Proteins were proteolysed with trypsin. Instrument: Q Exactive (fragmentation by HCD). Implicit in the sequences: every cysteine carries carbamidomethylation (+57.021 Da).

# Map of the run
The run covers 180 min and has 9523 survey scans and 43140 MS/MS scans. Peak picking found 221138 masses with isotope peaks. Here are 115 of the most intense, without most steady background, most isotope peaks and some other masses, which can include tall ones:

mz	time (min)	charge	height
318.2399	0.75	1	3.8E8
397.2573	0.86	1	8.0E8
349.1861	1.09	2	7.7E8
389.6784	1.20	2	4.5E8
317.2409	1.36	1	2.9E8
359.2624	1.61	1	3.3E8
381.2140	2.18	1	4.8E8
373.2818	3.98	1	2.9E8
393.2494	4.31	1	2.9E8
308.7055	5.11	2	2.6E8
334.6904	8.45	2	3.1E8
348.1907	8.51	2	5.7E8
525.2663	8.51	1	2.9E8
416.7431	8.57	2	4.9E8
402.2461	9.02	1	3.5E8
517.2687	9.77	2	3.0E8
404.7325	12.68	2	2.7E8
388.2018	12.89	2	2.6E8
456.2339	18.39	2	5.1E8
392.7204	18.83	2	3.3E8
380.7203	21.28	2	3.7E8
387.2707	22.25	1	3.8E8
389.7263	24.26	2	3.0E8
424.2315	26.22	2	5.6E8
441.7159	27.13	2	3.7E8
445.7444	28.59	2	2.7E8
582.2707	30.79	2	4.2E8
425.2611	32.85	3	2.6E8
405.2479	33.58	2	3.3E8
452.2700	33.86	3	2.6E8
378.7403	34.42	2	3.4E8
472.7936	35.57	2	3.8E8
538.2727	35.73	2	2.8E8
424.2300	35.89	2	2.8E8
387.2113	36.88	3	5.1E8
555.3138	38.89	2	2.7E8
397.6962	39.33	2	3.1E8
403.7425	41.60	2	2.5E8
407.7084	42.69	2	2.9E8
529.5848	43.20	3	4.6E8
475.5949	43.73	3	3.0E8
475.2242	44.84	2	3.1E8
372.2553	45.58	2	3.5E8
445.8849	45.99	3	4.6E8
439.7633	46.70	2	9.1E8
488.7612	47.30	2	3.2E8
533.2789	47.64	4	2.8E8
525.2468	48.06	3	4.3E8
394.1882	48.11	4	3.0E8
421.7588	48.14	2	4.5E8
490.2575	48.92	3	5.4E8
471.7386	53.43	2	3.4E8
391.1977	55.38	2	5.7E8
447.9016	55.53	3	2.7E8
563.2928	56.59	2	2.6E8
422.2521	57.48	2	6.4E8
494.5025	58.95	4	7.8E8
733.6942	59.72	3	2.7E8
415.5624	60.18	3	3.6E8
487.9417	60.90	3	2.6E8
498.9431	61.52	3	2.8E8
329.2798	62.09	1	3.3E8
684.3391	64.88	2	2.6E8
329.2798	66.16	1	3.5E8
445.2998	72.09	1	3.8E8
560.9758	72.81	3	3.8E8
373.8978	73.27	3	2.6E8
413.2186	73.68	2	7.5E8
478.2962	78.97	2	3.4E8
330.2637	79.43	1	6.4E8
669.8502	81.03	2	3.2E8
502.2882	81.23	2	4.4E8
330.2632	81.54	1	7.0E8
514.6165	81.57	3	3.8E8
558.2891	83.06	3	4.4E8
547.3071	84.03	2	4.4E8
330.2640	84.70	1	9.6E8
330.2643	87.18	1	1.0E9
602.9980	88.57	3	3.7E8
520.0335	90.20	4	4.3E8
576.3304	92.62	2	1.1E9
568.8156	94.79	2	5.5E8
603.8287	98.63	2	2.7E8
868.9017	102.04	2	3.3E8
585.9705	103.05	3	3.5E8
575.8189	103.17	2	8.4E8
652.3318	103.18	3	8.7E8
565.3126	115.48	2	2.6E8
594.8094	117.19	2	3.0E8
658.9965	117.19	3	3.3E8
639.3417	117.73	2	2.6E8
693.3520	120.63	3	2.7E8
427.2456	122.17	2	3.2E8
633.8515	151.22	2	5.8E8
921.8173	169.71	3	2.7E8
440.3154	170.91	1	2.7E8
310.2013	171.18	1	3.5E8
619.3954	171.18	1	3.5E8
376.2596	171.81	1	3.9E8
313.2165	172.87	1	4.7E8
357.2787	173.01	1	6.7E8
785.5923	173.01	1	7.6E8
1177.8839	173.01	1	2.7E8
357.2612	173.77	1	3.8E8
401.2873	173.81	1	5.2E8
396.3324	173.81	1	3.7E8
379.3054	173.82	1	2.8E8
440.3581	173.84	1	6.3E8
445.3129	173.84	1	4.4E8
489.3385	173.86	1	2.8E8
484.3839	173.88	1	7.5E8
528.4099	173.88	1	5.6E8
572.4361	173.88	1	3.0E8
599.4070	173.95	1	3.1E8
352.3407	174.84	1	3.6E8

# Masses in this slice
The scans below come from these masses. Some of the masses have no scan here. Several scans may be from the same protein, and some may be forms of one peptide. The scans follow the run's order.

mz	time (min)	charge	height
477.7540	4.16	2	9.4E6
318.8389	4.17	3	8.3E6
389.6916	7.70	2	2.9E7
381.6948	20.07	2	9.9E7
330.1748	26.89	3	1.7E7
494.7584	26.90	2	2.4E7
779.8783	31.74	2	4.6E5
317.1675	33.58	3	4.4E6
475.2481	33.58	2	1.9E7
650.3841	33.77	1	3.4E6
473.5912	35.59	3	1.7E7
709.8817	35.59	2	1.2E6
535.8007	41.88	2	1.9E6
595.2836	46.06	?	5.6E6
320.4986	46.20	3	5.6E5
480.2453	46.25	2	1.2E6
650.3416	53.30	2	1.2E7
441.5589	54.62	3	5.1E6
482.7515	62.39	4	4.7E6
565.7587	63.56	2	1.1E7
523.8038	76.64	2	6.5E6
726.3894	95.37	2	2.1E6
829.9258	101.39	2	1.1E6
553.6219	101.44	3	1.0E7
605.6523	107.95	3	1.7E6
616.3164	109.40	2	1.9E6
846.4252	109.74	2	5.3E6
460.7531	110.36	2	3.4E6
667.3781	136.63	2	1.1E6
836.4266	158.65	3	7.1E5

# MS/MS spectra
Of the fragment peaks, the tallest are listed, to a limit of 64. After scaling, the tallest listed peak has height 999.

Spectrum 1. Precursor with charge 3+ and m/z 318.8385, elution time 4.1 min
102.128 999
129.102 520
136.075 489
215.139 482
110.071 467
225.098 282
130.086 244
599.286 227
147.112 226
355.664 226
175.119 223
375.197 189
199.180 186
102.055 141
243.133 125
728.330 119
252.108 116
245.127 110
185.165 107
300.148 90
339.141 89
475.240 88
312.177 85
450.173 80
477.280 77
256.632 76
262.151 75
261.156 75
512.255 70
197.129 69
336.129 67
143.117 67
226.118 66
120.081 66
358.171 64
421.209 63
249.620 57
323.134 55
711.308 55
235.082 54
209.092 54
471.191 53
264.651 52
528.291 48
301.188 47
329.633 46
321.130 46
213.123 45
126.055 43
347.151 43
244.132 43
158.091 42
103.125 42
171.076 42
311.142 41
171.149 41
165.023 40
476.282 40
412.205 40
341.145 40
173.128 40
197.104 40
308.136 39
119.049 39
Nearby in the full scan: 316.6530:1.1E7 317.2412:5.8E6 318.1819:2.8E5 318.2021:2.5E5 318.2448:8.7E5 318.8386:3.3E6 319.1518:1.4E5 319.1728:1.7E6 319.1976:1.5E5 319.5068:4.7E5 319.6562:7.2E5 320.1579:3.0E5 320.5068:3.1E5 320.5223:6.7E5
Suggested sequence: ILESHNNK
Match probability: 0.99
Ions assigned: 129.102 y1-18, 110.071 immonium H, 130.086 y1-17, 599.286 y5, 147.112 y1, 355.664 y6-18^2+, 375.197 y3, 199.180 a2, 102.055 immonium E, 728.330 y6, 300.148 y5^2+, 339.141 SHN internal, 256.632 y4^2+, 261.156 y2, 512.255 y4, 358.171 y3-17, 421.209 y7^2+, 711.308 y6-17, 321.130 SHN-18 internal, 244.132 y2-17, 412.205 y7-18^2+

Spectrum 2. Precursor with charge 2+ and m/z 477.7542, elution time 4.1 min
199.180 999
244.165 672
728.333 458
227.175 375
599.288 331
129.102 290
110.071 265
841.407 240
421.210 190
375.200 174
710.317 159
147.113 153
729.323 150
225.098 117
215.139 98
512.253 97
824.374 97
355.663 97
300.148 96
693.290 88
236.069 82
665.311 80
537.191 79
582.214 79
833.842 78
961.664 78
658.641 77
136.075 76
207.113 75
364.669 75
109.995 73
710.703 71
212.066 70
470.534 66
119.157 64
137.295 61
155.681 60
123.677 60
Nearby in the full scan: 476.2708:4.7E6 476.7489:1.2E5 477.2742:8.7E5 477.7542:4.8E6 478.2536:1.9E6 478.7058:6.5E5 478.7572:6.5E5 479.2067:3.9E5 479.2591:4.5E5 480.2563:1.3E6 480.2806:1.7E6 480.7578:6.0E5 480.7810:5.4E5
The same neutral mass as scan 1, in a different charge state and at about the same time. The peaks in common include that scan's y1, y3, y4, y5, y5^2+, y6 and y7^2+.
Suggested sequence: ILESHNNK
Match probability: 0.99
Ions assigned: 199.180 a2, 728.333 y6, 227.175 b2, 599.288 y5, 129.102 y1-18, 110.071 immonium H, 841.407 y7, 421.210 y7^2+, 375.200 y3, 710.317 y6-18, 147.113 y1, 225.098 SH internal, 512.253 y4, 824.374 y7-17, 355.663 y6-18^2+, 300.148 y5^2+, 364.669 y6^2+

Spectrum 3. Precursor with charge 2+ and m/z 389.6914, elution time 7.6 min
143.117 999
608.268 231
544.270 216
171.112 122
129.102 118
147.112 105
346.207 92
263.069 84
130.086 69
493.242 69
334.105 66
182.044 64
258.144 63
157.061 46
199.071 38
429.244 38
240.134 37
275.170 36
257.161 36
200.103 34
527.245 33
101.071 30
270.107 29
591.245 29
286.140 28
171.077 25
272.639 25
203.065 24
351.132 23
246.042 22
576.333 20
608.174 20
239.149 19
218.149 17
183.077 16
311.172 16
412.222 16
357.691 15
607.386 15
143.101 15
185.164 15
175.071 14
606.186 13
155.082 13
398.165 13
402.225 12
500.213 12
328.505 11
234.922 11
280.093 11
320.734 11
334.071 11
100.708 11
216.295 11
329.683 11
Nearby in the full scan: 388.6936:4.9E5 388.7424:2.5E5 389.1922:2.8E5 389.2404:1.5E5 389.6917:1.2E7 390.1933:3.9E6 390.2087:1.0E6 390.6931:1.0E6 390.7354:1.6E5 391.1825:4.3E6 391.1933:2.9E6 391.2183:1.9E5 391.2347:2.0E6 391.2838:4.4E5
Suggested sequence: GLDM[+15.9949]AQK
Match probability: 0.99
Ions assigned: 143.117 a2, 608.268 y5, 544.270 y5-64, 171.112 b2, 129.102 y1-18, 147.112 y1, 346.207 y3, 263.069 DM[+15.9949] internal, 130.086 y1-17, 493.242 y4, 334.105 DM[+15.9949]A internal, 258.144 a3, 429.244 y4-64, 275.170 y2, 257.161 y2-18, 200.103 AQ internal, 101.071 immonium Q, 591.245 y5-17, 286.140 b3, 357.691 parent-64^2+

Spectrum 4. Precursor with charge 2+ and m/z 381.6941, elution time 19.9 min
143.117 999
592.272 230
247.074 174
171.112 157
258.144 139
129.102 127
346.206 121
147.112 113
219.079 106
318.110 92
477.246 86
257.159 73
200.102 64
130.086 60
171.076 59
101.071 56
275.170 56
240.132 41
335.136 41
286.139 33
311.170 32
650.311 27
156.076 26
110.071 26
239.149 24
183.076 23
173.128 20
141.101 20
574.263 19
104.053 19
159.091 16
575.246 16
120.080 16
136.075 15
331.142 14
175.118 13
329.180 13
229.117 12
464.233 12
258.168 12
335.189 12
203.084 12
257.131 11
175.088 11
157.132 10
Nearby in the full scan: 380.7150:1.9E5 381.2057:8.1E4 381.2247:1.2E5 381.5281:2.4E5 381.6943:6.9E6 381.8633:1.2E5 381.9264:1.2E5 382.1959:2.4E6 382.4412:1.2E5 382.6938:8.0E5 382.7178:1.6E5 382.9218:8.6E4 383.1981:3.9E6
Compared with scan 3, this peptide measures about 15.99 Da lighter. The peaks in common include that scan's b2, b3, y1, y2 and y3. Moved by the same mass: that scan's y4 to 477.246, y5 to 592.272.
Suggested sequence: GLDMAQK
Match probability: 0.99
Ions assigned: 143.117 a2, 592.272 y5, 247.074 DM internal, 171.112 b2, 258.144 a3, 129.102 y1-18, 346.206 y3, 147.112 y1, 219.079 DM-28 internal, 318.110 DMA internal, 477.246 y4, 257.159 y2-18, 200.102 AQ internal, 130.086 y1-17, 101.071 immonium Q, 275.170 y2, 286.139 b3, 574.263 y5-18, 104.053 immonium M, 575.246 y5-17, 331.142 MAQ internal, 329.180 y3-17, 229.117 LD internal, 203.084 MA internal, 175.088 MA-28 internal

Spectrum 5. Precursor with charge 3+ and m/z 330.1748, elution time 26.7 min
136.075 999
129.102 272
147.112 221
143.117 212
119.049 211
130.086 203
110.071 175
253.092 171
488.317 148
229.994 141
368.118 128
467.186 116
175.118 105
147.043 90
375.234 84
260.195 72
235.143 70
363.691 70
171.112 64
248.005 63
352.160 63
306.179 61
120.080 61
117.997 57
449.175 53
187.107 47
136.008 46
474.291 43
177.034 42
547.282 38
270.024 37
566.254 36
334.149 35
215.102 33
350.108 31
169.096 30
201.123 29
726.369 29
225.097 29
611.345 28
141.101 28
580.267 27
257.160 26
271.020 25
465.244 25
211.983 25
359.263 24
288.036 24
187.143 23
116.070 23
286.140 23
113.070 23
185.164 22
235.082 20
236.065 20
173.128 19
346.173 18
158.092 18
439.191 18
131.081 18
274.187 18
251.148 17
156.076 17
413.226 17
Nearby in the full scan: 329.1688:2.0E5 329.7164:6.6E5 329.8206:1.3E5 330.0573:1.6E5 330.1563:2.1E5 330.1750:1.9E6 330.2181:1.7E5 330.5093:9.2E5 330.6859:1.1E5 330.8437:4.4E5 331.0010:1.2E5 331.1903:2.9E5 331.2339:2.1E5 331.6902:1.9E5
Suggested sequence: YVDHDVLK
Match probability: 0.99
Ions assigned: 136.075 immonium Y, 129.102 y1-18, 147.112 y1, 130.086 y1-17, 110.071 immonium H, 253.092 DH internal, 368.118 DHD internal, 467.186 VDHD internal, 260.195 y2, 235.143 a2, 363.691 y6^2+, 352.160 VDH internal, 306.179 y5^2+, 187.107 VD-28 internal, 474.291 y4, 215.102 VD internal, 726.369 y6, 225.097 DH-28 internal, 611.345 y5, 465.244 HDVL internal, 359.263 y3, 413.226 y7^2+

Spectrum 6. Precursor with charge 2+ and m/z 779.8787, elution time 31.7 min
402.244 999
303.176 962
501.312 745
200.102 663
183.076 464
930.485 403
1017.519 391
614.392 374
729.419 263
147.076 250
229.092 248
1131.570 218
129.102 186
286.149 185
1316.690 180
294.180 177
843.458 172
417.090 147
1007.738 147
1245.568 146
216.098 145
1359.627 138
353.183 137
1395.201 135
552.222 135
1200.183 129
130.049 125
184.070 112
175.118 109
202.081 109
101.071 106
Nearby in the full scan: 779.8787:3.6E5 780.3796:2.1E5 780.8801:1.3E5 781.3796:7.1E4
Suggested sequence: AQNNNSSNDLVVRQ
Match probability: 0.99
Ions assigned: 402.244 y3, 303.176 y2, 501.312 y4, 200.102 b2, 183.076 b2-17, 930.485 y8, 1017.519 y9, 614.392 y5, 729.419 y6, 147.076 y1, 229.092 NN internal, 1131.570 y10, 286.149 a3, 843.458 y7, 130.049 y1-17, 184.070 NS-18 internal, 202.081 NS internal, 101.071 immonium Q

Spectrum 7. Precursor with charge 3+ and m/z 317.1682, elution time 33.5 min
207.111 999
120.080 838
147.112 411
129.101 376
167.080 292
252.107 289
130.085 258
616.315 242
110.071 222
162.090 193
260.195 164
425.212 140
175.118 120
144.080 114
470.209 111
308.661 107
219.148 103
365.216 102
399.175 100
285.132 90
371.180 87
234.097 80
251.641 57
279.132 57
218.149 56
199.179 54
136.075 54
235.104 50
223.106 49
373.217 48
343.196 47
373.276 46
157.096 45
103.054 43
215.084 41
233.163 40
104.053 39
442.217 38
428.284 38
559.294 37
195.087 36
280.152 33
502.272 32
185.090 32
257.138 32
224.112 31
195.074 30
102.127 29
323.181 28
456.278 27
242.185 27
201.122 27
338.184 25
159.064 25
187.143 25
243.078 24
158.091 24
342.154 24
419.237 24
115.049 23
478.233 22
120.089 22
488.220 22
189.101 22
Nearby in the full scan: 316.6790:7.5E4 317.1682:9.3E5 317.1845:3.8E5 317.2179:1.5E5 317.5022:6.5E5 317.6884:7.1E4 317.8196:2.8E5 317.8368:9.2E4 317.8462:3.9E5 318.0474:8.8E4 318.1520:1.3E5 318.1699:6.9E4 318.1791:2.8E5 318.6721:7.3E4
Suggested sequence: SFVGGHFAK
Match probability: 0.99
Ions assigned: 207.111 a2, 120.080 immonium F, 147.112 y1, 129.101 y1-18, 252.107 GGH internal, 130.085 y1-17, 616.315 y6, 110.071 immonium H, 308.661 y6^2+, 365.216 y3, 399.175 GGHF internal, 285.132 HF internal, 251.641 y4^2+, 218.149 y2, 235.104 b2, 157.096 VG internal, 559.294 y5, 195.087 GH internal, 280.152 y5^2+, 502.272 y4, 257.138 HF-28 internal, 201.122 y2-17, 342.154 GHF internal, 115.049 GG internal

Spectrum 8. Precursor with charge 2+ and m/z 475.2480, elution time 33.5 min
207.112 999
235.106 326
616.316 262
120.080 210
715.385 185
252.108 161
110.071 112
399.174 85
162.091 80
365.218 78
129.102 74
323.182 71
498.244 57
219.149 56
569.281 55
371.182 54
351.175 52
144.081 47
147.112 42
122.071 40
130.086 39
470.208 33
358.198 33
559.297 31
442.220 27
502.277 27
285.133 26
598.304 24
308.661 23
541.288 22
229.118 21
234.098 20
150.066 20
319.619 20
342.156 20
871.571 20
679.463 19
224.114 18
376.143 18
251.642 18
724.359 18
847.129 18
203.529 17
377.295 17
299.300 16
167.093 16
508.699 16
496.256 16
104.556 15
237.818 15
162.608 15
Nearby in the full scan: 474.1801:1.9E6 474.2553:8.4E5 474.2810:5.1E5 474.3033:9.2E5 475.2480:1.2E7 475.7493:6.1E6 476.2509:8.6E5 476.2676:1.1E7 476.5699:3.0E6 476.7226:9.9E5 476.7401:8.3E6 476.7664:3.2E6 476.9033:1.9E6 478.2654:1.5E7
The same neutral mass as scan 7, in a different charge state and at about the same time. Recurring here: scan 7's b2, y1, y3, y4, y4^2+, y5, y6 and y6^2+.
Suggested sequence: SFVGGHFAK
Match probability: 0.99
Ions assigned: 207.112 a2, 235.106 b2, 616.316 y6, 120.080 immonium F, 715.385 y7, 252.108 GGH internal, 110.071 immonium H, 399.174 GGHF internal, 365.218 y3, 129.102 y1-18, 351.175 VGGH internal, 147.112 y1, 130.086 y1-17, 358.198 y7^2+, 559.297 y5, 502.277 y4, 285.133 HF internal, 308.661 y6^2+, 342.156 GHF internal, 251.642 y4^2+

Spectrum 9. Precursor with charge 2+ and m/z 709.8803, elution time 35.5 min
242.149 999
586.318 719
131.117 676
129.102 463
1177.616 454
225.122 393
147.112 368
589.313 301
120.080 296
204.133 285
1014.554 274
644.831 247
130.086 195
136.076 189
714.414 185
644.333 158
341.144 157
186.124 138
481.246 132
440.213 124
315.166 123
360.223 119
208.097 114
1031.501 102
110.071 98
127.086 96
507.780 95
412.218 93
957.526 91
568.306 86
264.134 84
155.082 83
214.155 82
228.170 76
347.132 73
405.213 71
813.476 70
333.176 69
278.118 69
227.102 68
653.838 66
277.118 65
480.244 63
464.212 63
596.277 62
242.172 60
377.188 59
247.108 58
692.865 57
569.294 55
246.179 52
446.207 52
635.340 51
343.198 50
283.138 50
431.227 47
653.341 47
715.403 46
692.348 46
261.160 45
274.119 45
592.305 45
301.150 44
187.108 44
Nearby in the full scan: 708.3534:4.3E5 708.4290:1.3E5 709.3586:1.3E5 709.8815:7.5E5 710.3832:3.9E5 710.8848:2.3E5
Suggested sequence: IQYGGSVKPENVK
Match probability: 0.99
Ions assigned: 242.149 b2, 586.318 y5, 129.102 y1-18, 1177.616 y11, 225.122 b2-17, 147.112 y1, 589.313 y11^2+, 1014.554 y10, 644.831 y12-17^2+, 130.086 y1-17, 136.076 immonium Y, 714.414 y6, 644.333 y12-18^2+, 341.144 PEN internal, 440.213 PENV internal, 360.223 y3, 507.780 y10^2+, 957.526 y9, 568.306 y5-18, 214.155 a2, 228.170 y2-18, 405.213 b3, 813.476 y7, 227.102 PE internal, 653.838 y12^2+ isotope, 569.294 y5-17, 246.179 y2, 343.198 y3-17, 653.341 y12^2+, 301.150 GGSV internal, 187.108 SV internal

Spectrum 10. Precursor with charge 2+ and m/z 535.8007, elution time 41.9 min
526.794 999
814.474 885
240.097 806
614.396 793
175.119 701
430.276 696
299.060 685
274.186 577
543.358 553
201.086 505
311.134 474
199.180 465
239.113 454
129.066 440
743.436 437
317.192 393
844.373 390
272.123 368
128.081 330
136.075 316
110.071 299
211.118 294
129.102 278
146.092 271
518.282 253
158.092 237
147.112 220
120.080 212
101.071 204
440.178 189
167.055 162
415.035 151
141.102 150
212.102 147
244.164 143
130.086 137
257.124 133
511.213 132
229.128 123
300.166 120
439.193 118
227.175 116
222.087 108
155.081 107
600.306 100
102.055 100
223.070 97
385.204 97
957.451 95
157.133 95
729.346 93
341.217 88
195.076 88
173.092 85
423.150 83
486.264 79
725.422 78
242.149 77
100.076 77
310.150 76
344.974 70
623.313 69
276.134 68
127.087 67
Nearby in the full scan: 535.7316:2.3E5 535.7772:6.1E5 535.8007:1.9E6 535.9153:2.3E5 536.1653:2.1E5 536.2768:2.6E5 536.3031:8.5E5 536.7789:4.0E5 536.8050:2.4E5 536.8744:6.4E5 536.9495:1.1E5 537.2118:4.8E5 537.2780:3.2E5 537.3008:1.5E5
Suggested sequence: QQAEAIIAAR
Match probability: 0.99
Ions assigned: 526.794 parent-18^2+, 814.474 y8, 240.097 b2-17, 614.396 y6, 175.119 y1, 430.276 y4, 543.358 y5, 201.086 AE internal, 311.134 b3-17, 199.180 II-28 internal, 239.113 b2-18, 743.436 y7, 317.192 y3, 272.123 AEA internal, 158.092 y1-17, 101.071 a1, 440.178 b4-17, 257.124 b2, 511.213 b5-17, 229.128 a2, 300.166 a3, 439.193 b4-18, 227.175 II internal, 102.055 immonium E, 385.204 AEAI internal, 173.092 AE-28 internal, 725.422 y7-18, 310.150 b3-18, 623.313 b6-18

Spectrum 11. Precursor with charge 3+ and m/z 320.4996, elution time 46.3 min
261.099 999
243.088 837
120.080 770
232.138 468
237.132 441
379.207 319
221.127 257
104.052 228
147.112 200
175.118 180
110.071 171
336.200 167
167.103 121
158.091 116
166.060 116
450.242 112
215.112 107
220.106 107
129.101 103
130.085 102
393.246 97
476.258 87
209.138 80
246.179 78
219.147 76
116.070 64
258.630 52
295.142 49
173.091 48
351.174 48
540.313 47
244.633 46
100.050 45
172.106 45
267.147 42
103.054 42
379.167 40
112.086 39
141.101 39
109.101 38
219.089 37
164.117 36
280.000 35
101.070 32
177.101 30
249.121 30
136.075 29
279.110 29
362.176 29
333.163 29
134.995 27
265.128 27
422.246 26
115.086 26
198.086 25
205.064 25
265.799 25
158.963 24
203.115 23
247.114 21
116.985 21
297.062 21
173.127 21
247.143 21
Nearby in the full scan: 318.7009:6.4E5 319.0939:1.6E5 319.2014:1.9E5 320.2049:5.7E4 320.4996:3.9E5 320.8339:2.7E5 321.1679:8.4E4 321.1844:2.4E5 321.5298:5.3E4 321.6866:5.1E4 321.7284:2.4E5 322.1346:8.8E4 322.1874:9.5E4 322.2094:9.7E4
Suggested sequence: VHVNMFGR
Match probability: 0.99
Ions assigned: 120.080 immonium F, 232.138 y2, 237.132 b2, 379.207 y3, 104.052 immonium M, 175.118 y1, 110.071 immonium H, 336.200 b3, 158.091 y1-17, 450.242 b4, 215.112 y2-17, 209.138 a2, 351.174 HVN internal, 112.086 immonium R-17, 362.176 y3-17, 422.246 a4, 247.114 y4-17^2+

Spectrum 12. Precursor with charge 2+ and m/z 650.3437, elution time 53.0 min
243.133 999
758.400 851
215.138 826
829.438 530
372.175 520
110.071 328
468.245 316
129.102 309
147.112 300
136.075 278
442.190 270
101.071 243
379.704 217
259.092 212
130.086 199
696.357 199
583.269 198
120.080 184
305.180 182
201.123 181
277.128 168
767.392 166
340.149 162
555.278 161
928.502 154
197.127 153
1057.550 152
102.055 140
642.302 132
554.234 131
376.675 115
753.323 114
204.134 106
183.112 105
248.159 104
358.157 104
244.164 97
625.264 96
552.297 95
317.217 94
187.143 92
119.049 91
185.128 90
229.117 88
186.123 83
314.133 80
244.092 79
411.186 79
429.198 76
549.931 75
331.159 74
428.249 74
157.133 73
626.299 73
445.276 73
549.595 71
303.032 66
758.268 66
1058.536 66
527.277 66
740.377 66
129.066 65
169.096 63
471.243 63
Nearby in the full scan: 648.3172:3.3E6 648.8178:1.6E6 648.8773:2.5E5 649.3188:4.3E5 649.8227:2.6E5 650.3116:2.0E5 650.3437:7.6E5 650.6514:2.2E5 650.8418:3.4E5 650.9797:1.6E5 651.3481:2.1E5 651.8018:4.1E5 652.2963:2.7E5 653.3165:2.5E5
Suggested sequence: IEEVAPTDQIGK
Match probability: 0.99
Ions assigned: 243.133 b2, 758.400 y7, 215.138 a2, 829.438 y8, 372.175 b3, 129.102 y1-18, 147.112 y1, 442.190 PTDQ internal, 101.071 immonium Q, 379.704 y7^2+, 259.092 EE internal, 130.086 y1-17, 201.123 EV-28 internal, 340.149 EEV-18 internal, 555.278 PTDQI internal, 928.502 y9, 1057.550 y10, 102.055 immonium E, 204.134 y2, 358.157 EEV internal, 317.217 y3, 229.117 EV internal, 186.123 y2-18, 314.133 PTD internal, 244.092 DQ internal, 429.198 EEVA internal, 428.249 y4-17, 445.276 y4, 740.377 b7, 169.096 AP internal, 471.243 b4

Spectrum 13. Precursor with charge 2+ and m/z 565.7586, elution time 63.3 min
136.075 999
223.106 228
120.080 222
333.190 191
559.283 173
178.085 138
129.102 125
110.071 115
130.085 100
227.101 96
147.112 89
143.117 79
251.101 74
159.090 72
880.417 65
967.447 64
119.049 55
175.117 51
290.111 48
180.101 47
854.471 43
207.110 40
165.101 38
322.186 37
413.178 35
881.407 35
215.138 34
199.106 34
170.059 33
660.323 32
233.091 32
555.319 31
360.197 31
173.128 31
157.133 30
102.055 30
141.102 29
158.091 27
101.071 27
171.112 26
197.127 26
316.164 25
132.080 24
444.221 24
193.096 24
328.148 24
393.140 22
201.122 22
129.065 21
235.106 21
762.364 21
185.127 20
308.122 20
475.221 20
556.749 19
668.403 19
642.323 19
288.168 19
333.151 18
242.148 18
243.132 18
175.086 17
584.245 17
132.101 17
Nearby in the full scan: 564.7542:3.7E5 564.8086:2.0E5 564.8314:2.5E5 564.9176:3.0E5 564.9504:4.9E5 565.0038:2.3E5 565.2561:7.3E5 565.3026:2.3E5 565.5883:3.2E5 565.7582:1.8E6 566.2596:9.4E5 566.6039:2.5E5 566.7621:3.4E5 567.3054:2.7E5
Suggested sequence: YSGYTPEWK
Match probability: 0.99
Ions assigned: 136.075 immonium Y, 223.106 a2, 333.190 y2, 559.283 y4, 129.102 y1-18, 130.085 y1-17, 227.101 PE internal, 147.112 y1, 251.101 b2, 159.090 immonium W, 880.417 y7, 967.447 y8, 290.111 b3-18, 413.178 PEW internal, 199.106 TP internal, 233.091 b2-18, 102.055 immonium E, 171.112 TP-28 internal, 316.164 y2-17, 444.221 y3-18, 328.148 TPE internal, 308.122 b3, 475.221 y8-18^2+, 556.749 parent-18^2+, 642.323 y5-18

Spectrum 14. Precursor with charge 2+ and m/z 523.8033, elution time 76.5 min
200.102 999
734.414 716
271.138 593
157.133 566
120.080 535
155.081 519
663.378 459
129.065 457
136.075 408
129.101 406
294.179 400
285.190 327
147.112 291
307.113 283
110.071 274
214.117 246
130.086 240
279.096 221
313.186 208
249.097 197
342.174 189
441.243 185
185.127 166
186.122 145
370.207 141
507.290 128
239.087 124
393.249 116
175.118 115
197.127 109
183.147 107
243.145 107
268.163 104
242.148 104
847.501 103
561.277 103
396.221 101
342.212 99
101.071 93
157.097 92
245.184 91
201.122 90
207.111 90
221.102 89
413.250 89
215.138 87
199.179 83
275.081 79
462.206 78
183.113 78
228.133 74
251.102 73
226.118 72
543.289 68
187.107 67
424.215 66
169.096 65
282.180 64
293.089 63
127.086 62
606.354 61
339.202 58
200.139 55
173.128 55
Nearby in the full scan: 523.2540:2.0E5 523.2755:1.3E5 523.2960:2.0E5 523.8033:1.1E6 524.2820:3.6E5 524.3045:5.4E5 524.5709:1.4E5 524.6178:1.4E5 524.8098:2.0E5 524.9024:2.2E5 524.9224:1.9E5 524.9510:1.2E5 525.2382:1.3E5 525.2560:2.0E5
Suggested sequence: AGAIAGVNVFK
Match probability: 0.99
Ions assigned: 200.102 b3, 734.414 y7, 271.138 GVN internal, 120.080 immonium F, 663.378 y6, 129.065 b2, 129.101 y1-18, 294.179 y2, 285.190 a4, 147.112 y1, 130.086 y1-17, 313.186 b4, 342.174 AGVN internal, 441.243 b6, 370.207 GVNV internal, 507.290 y4, 393.249 y3, 242.148 GAI internal, 847.501 y8, 101.071 a2, 413.250 a6, 228.133 AGV internal, 606.354 y5

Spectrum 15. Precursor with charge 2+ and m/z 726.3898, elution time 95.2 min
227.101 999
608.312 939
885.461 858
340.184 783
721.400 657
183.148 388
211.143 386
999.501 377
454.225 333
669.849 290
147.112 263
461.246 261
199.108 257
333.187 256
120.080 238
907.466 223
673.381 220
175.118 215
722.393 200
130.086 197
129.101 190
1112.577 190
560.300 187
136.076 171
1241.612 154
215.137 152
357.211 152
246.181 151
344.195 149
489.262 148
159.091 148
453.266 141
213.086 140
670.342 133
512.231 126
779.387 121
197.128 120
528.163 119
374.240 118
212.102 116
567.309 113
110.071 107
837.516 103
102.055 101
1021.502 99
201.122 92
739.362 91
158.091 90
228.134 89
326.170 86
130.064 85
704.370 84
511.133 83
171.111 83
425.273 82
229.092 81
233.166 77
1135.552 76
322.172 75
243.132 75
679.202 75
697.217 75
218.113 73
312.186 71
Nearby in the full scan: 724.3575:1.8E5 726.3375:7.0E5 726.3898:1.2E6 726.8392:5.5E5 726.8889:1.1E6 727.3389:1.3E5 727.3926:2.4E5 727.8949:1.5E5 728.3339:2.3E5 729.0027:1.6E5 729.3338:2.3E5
Suggested sequence: LPEINPDLADQVK
Match probability: 0.99
Ions assigned: 885.461 y8, 340.184 b3, 183.148 a2, 211.143 b2, 999.501 y9, 454.225 PEIN internal, 669.849 y12^2+, 147.112 y1, 673.381 y6, 130.086 y1-17, 129.101 y1-18, 1112.577 y10, 560.300 y5, 1241.612 y11, 357.211 y3-17, 246.181 y2, 489.262 y4, 453.266 b4, 512.231 PDLAD internal, 779.387 b7, 374.240 y3, 567.309 b5, 102.055 immonium E, 326.170 PDL internal, 425.273 a4, 322.172 b3-18, 312.186 a3

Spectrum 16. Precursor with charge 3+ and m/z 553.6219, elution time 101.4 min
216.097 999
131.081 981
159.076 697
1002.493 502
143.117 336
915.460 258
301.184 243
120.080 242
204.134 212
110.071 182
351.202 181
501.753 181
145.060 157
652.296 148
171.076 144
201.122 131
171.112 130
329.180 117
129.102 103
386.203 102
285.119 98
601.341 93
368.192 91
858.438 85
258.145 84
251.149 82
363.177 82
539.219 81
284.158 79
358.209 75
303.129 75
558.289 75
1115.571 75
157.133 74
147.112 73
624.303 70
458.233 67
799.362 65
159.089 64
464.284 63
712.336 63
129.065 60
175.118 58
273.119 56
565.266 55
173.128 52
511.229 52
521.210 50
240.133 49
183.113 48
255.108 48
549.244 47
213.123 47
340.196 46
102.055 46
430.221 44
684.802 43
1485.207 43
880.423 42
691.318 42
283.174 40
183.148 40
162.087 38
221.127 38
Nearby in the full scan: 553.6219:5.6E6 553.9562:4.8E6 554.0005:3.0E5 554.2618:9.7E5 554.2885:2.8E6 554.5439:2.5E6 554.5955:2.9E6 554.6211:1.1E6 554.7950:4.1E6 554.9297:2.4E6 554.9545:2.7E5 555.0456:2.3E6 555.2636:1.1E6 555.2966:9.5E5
Suggested sequence: SAGLSGAISGGAEHLFGK
Match probability: 0.99
Ions assigned: 216.097 b3, 131.081 a2, 159.076 b2, 1002.493 y10, 143.117 GL-28 internal, 915.460 y9, 301.184 a4, 120.080 immonium F, 204.134 y2, 110.071 immonium H, 351.202 y3, 501.753 y10^2+, 145.060 SG internal, 201.122 LS internal, 171.112 GL internal, 329.180 b4, 129.102 y1-18, 601.341 y5, 858.438 b11, 258.145 GLS internal, 251.149 HL internal, 558.289 y11^2+, 1115.571 y11, 147.112 y1, 458.233 y9^2+, 464.284 y4, 129.065 AG internal, 273.119 SGGA internal, 173.128 LS-28 internal, 240.133 GLS-18 internal, 183.113 LS-18 internal, 102.055 immonium E

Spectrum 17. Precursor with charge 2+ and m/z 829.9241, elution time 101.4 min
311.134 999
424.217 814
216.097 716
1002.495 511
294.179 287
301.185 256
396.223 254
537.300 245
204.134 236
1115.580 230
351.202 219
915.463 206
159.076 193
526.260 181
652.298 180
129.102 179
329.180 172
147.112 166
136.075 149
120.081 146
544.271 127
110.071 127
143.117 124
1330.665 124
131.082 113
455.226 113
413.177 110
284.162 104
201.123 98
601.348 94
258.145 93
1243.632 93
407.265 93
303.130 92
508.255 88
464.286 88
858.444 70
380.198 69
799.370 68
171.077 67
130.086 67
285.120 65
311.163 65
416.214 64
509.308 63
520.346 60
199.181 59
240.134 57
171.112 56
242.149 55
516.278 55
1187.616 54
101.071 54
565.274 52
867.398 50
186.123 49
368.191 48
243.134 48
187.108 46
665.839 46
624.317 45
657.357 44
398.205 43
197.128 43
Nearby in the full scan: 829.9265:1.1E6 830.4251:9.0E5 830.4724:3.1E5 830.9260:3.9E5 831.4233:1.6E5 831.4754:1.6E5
The same neutral mass as scan 16, in a different charge state and at about the same time. Recurring here: scan 16's y1, y2, y3, y4, y5, y9, y10 and y11.
Suggested sequence: SAGLSGAISGGAEHLFGK
Match probability: 0.99
Ions assigned: 216.097 b3, 1002.495 y10, 301.185 a4, 204.134 y2, 1115.580 y11, 351.202 y3, 915.463 y9, 159.076 b2, 526.260 b7-18, 129.102 y1-18, 329.180 b4, 147.112 y1, 120.081 immonium F, 544.271 b7, 110.071 immonium H, 143.117 GL-28 internal, 1330.665 y14, 131.082 a2, 455.226 b6-18, 201.123 LS internal, 601.348 y5, 258.145 GLS internal, 1243.632 y13, 464.286 y4, 130.086 y1-17, 416.214 b5, 240.134 GLS-18 internal, 171.112 GL internal, 242.149 AGL internal, 516.278 a7, 186.123 y2-18, 187.108 y2-17, 665.839 y14^2+, 657.357 b8, 398.205 b5-18

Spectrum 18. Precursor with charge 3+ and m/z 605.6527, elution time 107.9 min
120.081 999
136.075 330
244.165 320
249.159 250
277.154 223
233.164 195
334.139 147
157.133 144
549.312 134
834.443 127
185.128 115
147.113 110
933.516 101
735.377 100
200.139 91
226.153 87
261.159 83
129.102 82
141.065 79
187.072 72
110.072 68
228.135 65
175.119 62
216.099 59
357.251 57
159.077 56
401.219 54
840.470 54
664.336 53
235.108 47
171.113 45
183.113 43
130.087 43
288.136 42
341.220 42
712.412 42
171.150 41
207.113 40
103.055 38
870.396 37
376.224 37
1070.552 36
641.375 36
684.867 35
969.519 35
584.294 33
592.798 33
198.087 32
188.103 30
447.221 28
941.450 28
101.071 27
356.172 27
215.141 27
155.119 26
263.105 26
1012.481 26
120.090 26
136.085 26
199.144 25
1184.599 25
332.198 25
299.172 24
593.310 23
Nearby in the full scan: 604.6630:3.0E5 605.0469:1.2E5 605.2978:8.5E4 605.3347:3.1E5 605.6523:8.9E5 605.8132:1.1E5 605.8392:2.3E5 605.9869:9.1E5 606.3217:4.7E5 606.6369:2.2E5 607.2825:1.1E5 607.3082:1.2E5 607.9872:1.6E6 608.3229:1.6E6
Suggested sequence: ADFIALNTEQAHFLPK
Match probability: 0.99
Ions assigned: 120.081 immonium F, 244.165 y2, 233.164 FI-28 internal, 334.139 b3, 157.133 IA-28 internal, 185.128 IA internal, 147.113 y1, 200.139 LN-28 internal, 226.153 y2-18, 261.159 FI internal, 129.102 y1-18, 187.072 b2, 110.072 immonium H, 228.135 LN internal, 216.099 NT internal, 357.251 y3, 159.077 a2, 840.470 y7, 130.087 y1-17, 712.412 y6, 1070.552 y9, 641.375 y5, 684.867 y12^2+, 969.519 y8, 584.294 y10-17^2+, 592.798 y10^2+, 198.087 NT-18 internal, 188.103 NT-28 internal, 447.221 b4, 101.071 immonium Q, 356.172 AHF internal, 1184.599 y10, 332.198 FIA internal, 299.172 ALN internal

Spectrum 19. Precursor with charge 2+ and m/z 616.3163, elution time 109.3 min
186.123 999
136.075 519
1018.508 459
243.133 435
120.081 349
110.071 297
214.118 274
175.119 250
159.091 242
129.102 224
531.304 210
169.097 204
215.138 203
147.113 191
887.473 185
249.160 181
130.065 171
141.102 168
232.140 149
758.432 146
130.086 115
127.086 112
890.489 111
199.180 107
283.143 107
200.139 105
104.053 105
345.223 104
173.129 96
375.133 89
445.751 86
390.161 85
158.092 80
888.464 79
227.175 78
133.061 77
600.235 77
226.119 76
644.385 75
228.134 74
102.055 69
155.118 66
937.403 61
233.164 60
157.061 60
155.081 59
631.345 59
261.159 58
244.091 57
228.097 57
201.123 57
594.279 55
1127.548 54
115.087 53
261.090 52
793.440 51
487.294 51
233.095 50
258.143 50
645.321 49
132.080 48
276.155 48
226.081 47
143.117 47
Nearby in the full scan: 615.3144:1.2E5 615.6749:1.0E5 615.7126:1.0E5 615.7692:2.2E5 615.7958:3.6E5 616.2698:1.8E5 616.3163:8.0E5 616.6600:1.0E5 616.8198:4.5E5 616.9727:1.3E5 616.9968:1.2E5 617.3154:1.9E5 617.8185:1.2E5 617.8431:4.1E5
Suggested sequence: NVMENIWLGR
Match probability: 0.99
Ions assigned: 186.123 a2, 1018.508 y8, 214.118 b2, 175.119 y1, 159.091 immonium W, 531.304 y4, 887.473 y7, 232.140 y2, 758.432 y6, 104.053 immonium M, 345.223 y3, 375.133 MEN internal, 158.092 y1-17, 644.385 y5, 102.055 immonium E

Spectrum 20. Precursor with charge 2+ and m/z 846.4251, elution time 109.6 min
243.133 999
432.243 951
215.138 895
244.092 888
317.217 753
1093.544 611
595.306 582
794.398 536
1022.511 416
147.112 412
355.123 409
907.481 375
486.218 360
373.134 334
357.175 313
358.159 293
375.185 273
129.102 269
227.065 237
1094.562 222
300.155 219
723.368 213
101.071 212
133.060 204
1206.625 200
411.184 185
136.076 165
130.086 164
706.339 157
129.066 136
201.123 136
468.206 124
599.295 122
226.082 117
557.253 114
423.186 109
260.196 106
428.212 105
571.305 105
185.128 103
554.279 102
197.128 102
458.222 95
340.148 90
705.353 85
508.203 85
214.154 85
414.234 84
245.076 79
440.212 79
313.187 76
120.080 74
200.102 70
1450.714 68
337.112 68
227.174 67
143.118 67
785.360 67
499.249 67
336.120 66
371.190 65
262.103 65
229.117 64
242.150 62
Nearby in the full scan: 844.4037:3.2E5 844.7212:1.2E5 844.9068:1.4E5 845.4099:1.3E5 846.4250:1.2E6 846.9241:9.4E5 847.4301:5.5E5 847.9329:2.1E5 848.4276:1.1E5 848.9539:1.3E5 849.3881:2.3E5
Suggested sequence: IEDQLADLAQYN[+0.9840]GLK
Match probability: 0.99
Ions assigned: 243.133 b2, 432.243 y4, 215.138 a2, 244.092 DQ internal, 317.217 y3, 1093.544 y10, 595.306 y5, 794.398 y7, 1022.511 y9, 147.112 y1, 355.123 EDQ-18 internal, 907.481 y8, 486.218 b4, 373.134 EDQ internal, 357.175 DQL internal, 358.159 b3, 129.102 y1-18, 227.065 ED-18 internal, 300.155 LAD internal, 723.368 y6, 101.071 immonium Q, 1206.625 y11, 136.076 immonium Y, 130.086 y1-17, 706.339 y6-17, 201.123 DL-28 internal, 468.206 b4-18, 599.295 b5, 260.196 y2, 428.212 DQLA internal, 571.305 a5, 185.128 LA internal, 458.222 a4, 340.148 b3-18, 214.154 QL-28 internal, 414.234 y4-18, 245.076 ED internal, 313.187 QLA internal, 200.102 AQ internal, 785.360 b7, 336.120 YN[+0.9840]G internal, 371.190 ADLA internal, 229.117 DL internal, 242.150 QL internal

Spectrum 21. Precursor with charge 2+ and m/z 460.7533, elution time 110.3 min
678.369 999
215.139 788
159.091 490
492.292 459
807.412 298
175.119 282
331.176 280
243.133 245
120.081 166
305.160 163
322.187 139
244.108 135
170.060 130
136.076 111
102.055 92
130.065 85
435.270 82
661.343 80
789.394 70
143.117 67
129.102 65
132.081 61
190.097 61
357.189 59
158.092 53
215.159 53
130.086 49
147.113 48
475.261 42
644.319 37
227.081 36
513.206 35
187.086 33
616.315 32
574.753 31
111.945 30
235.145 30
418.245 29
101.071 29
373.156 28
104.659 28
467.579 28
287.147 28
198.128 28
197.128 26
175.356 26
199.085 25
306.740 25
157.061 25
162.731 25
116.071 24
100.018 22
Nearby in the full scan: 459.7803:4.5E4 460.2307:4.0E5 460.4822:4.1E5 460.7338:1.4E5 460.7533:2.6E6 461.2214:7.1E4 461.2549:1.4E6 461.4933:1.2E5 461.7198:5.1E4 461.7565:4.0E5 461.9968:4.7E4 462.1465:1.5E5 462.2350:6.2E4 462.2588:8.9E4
Suggested sequence: IEWGIFR
Match probability: 0.99
Ions assigned: 678.369 y5, 215.139 a2, 159.091 immonium W, 492.292 y4, 807.412 y6, 175.119 y1, 331.176 y5-17^2+, 243.133 b2, 120.081 immonium F, 305.160 y2-17, 322.187 y2, 244.108 WG internal, 102.055 immonium E, 435.270 y3, 661.343 y5-17, 357.189 WGI internal, 158.092 y1-17, 475.261 y4-17, 418.245 y3-17

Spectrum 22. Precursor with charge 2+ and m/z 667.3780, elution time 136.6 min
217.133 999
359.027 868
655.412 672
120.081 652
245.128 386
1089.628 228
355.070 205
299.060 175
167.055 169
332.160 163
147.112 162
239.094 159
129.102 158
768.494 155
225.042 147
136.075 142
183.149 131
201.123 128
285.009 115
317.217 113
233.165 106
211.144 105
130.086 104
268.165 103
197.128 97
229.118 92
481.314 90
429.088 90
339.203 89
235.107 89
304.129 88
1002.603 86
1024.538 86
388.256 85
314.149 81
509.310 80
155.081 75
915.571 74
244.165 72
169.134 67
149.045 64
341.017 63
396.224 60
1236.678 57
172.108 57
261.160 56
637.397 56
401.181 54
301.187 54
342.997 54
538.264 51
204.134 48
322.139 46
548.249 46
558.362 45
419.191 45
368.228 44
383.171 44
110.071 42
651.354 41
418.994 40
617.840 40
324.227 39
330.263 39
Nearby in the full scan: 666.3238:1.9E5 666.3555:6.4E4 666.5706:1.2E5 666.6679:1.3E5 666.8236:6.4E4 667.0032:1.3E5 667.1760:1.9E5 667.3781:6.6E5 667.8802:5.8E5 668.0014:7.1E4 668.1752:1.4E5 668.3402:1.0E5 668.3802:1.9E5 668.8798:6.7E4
Suggested sequence: PFSSFLPGLAGLK
Match probability: 0.99
Ions assigned: 217.133 a2, 655.412 y7, 120.081 immonium F, 245.128 b2, 1089.628 y11, 332.160 b3, 147.112 y1, 129.102 y1-18, 768.494 y8, 183.149 LP-28 internal, 317.217 y3, 233.165 FL-28 internal, 211.144 LP internal, 130.086 y1-17, 268.165 LPG internal, 339.203 PGLA internal, 235.107 FS internal, 304.129 FSS-18 internal, 1002.603 y10, 388.256 y4, 314.149 b3-18, 509.310 PGLAGL internal, 155.081 PG internal, 915.571 y9, 396.224 PGLAG internal, 261.160 FL internal, 401.181 b4-18, 322.139 FSS internal, 548.249 b5-18, 558.362 y6, 419.191 b4

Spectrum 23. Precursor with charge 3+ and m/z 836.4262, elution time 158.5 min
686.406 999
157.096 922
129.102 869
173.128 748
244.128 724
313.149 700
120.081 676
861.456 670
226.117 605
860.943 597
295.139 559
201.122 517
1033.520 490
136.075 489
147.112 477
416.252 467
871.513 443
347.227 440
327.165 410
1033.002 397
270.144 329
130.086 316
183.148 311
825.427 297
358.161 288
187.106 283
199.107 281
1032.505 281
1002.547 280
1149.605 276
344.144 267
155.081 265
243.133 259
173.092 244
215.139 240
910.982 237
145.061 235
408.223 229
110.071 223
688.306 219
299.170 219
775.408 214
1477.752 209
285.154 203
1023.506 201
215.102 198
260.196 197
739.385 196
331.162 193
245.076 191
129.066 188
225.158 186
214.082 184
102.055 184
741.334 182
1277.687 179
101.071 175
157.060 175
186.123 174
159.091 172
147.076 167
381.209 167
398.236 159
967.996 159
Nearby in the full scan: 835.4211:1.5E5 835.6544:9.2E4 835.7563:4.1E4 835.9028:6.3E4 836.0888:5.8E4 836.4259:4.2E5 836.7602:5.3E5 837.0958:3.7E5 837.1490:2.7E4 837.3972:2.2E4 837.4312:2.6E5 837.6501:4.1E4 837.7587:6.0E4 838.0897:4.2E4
Suggested sequence: VGSSIEDVATAAEQFMGKPIESLK
Match probability: 0.99
Ions assigned: 686.406 y6, 157.096 b2, 129.102 a2, 173.128 SI-28 internal, 244.128 b3, 313.149 b4-18, 120.081 immonium F, 226.117 b3-18, 860.943 y16^2+, 201.122 SI internal, 147.112 y1, 871.513 y8, 347.227 y3, 1033.002 y19^2+ isotope, 130.086 y1-17, 825.427 y15^2+, 358.161 IED internal, 187.106 DV-28 internal, 1032.505 y19^2+, 1002.547 y9, 344.144 EDV internal, 155.081 AT-18 internal, 243.133 IE internal, 173.092 AT internal, 215.139 IE-28 internal, 145.061 GS internal, 688.306 b7, 1477.752 y13, 1023.506 y19-18^2+, 215.102 DV internal, 260.196 y2, 739.385 y13^2+, 331.162 b4, 245.076 ED internal, 102.055 immonium E, 1277.687 y11, 101.071 immonium Q, 186.123 GK internal, 967.996 y18^2+

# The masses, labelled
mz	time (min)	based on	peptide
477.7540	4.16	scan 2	ILESHNNK
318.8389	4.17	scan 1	ILESHNNK
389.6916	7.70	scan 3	GLDM[+15.9949]AQK
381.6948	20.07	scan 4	GLDMAQK
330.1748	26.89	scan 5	YVDHDVLK
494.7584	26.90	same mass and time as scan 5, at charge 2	YVDHDVLK
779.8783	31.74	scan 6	AQNNNSSNDLVVRQ
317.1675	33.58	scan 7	SFVGGHFAK
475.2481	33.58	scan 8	SFVGGHFAK
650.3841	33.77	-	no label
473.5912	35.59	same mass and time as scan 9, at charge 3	IQYGGSVKPENVK
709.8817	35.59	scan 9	IQYGGSVKPENVK
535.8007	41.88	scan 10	QQAEAIIAAR
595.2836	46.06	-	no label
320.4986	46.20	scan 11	VHVNMFGR
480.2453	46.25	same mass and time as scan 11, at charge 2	VHVNMFGR
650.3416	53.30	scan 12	IEEVAPTDQIGK
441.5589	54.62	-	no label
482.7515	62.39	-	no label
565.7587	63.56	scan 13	YSGYTPEWK
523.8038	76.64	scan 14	AGAIAGVNVFK
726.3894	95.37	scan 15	LPEINPDLADQVK
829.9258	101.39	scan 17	SAGLSGAISGGAEHLFGK
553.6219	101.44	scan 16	SAGLSGAISGGAEHLFGK
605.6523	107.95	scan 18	ADFIALNTEQAHFLPK
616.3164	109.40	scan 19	NVMENIWLGR
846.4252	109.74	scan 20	IEDQLADLAQYN[+0.9840]GLK
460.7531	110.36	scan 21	IEWGIFR
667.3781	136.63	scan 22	PFSSFLPGLAGLK
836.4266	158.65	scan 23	VGSSIEDVATAAEQFMGKPIESLK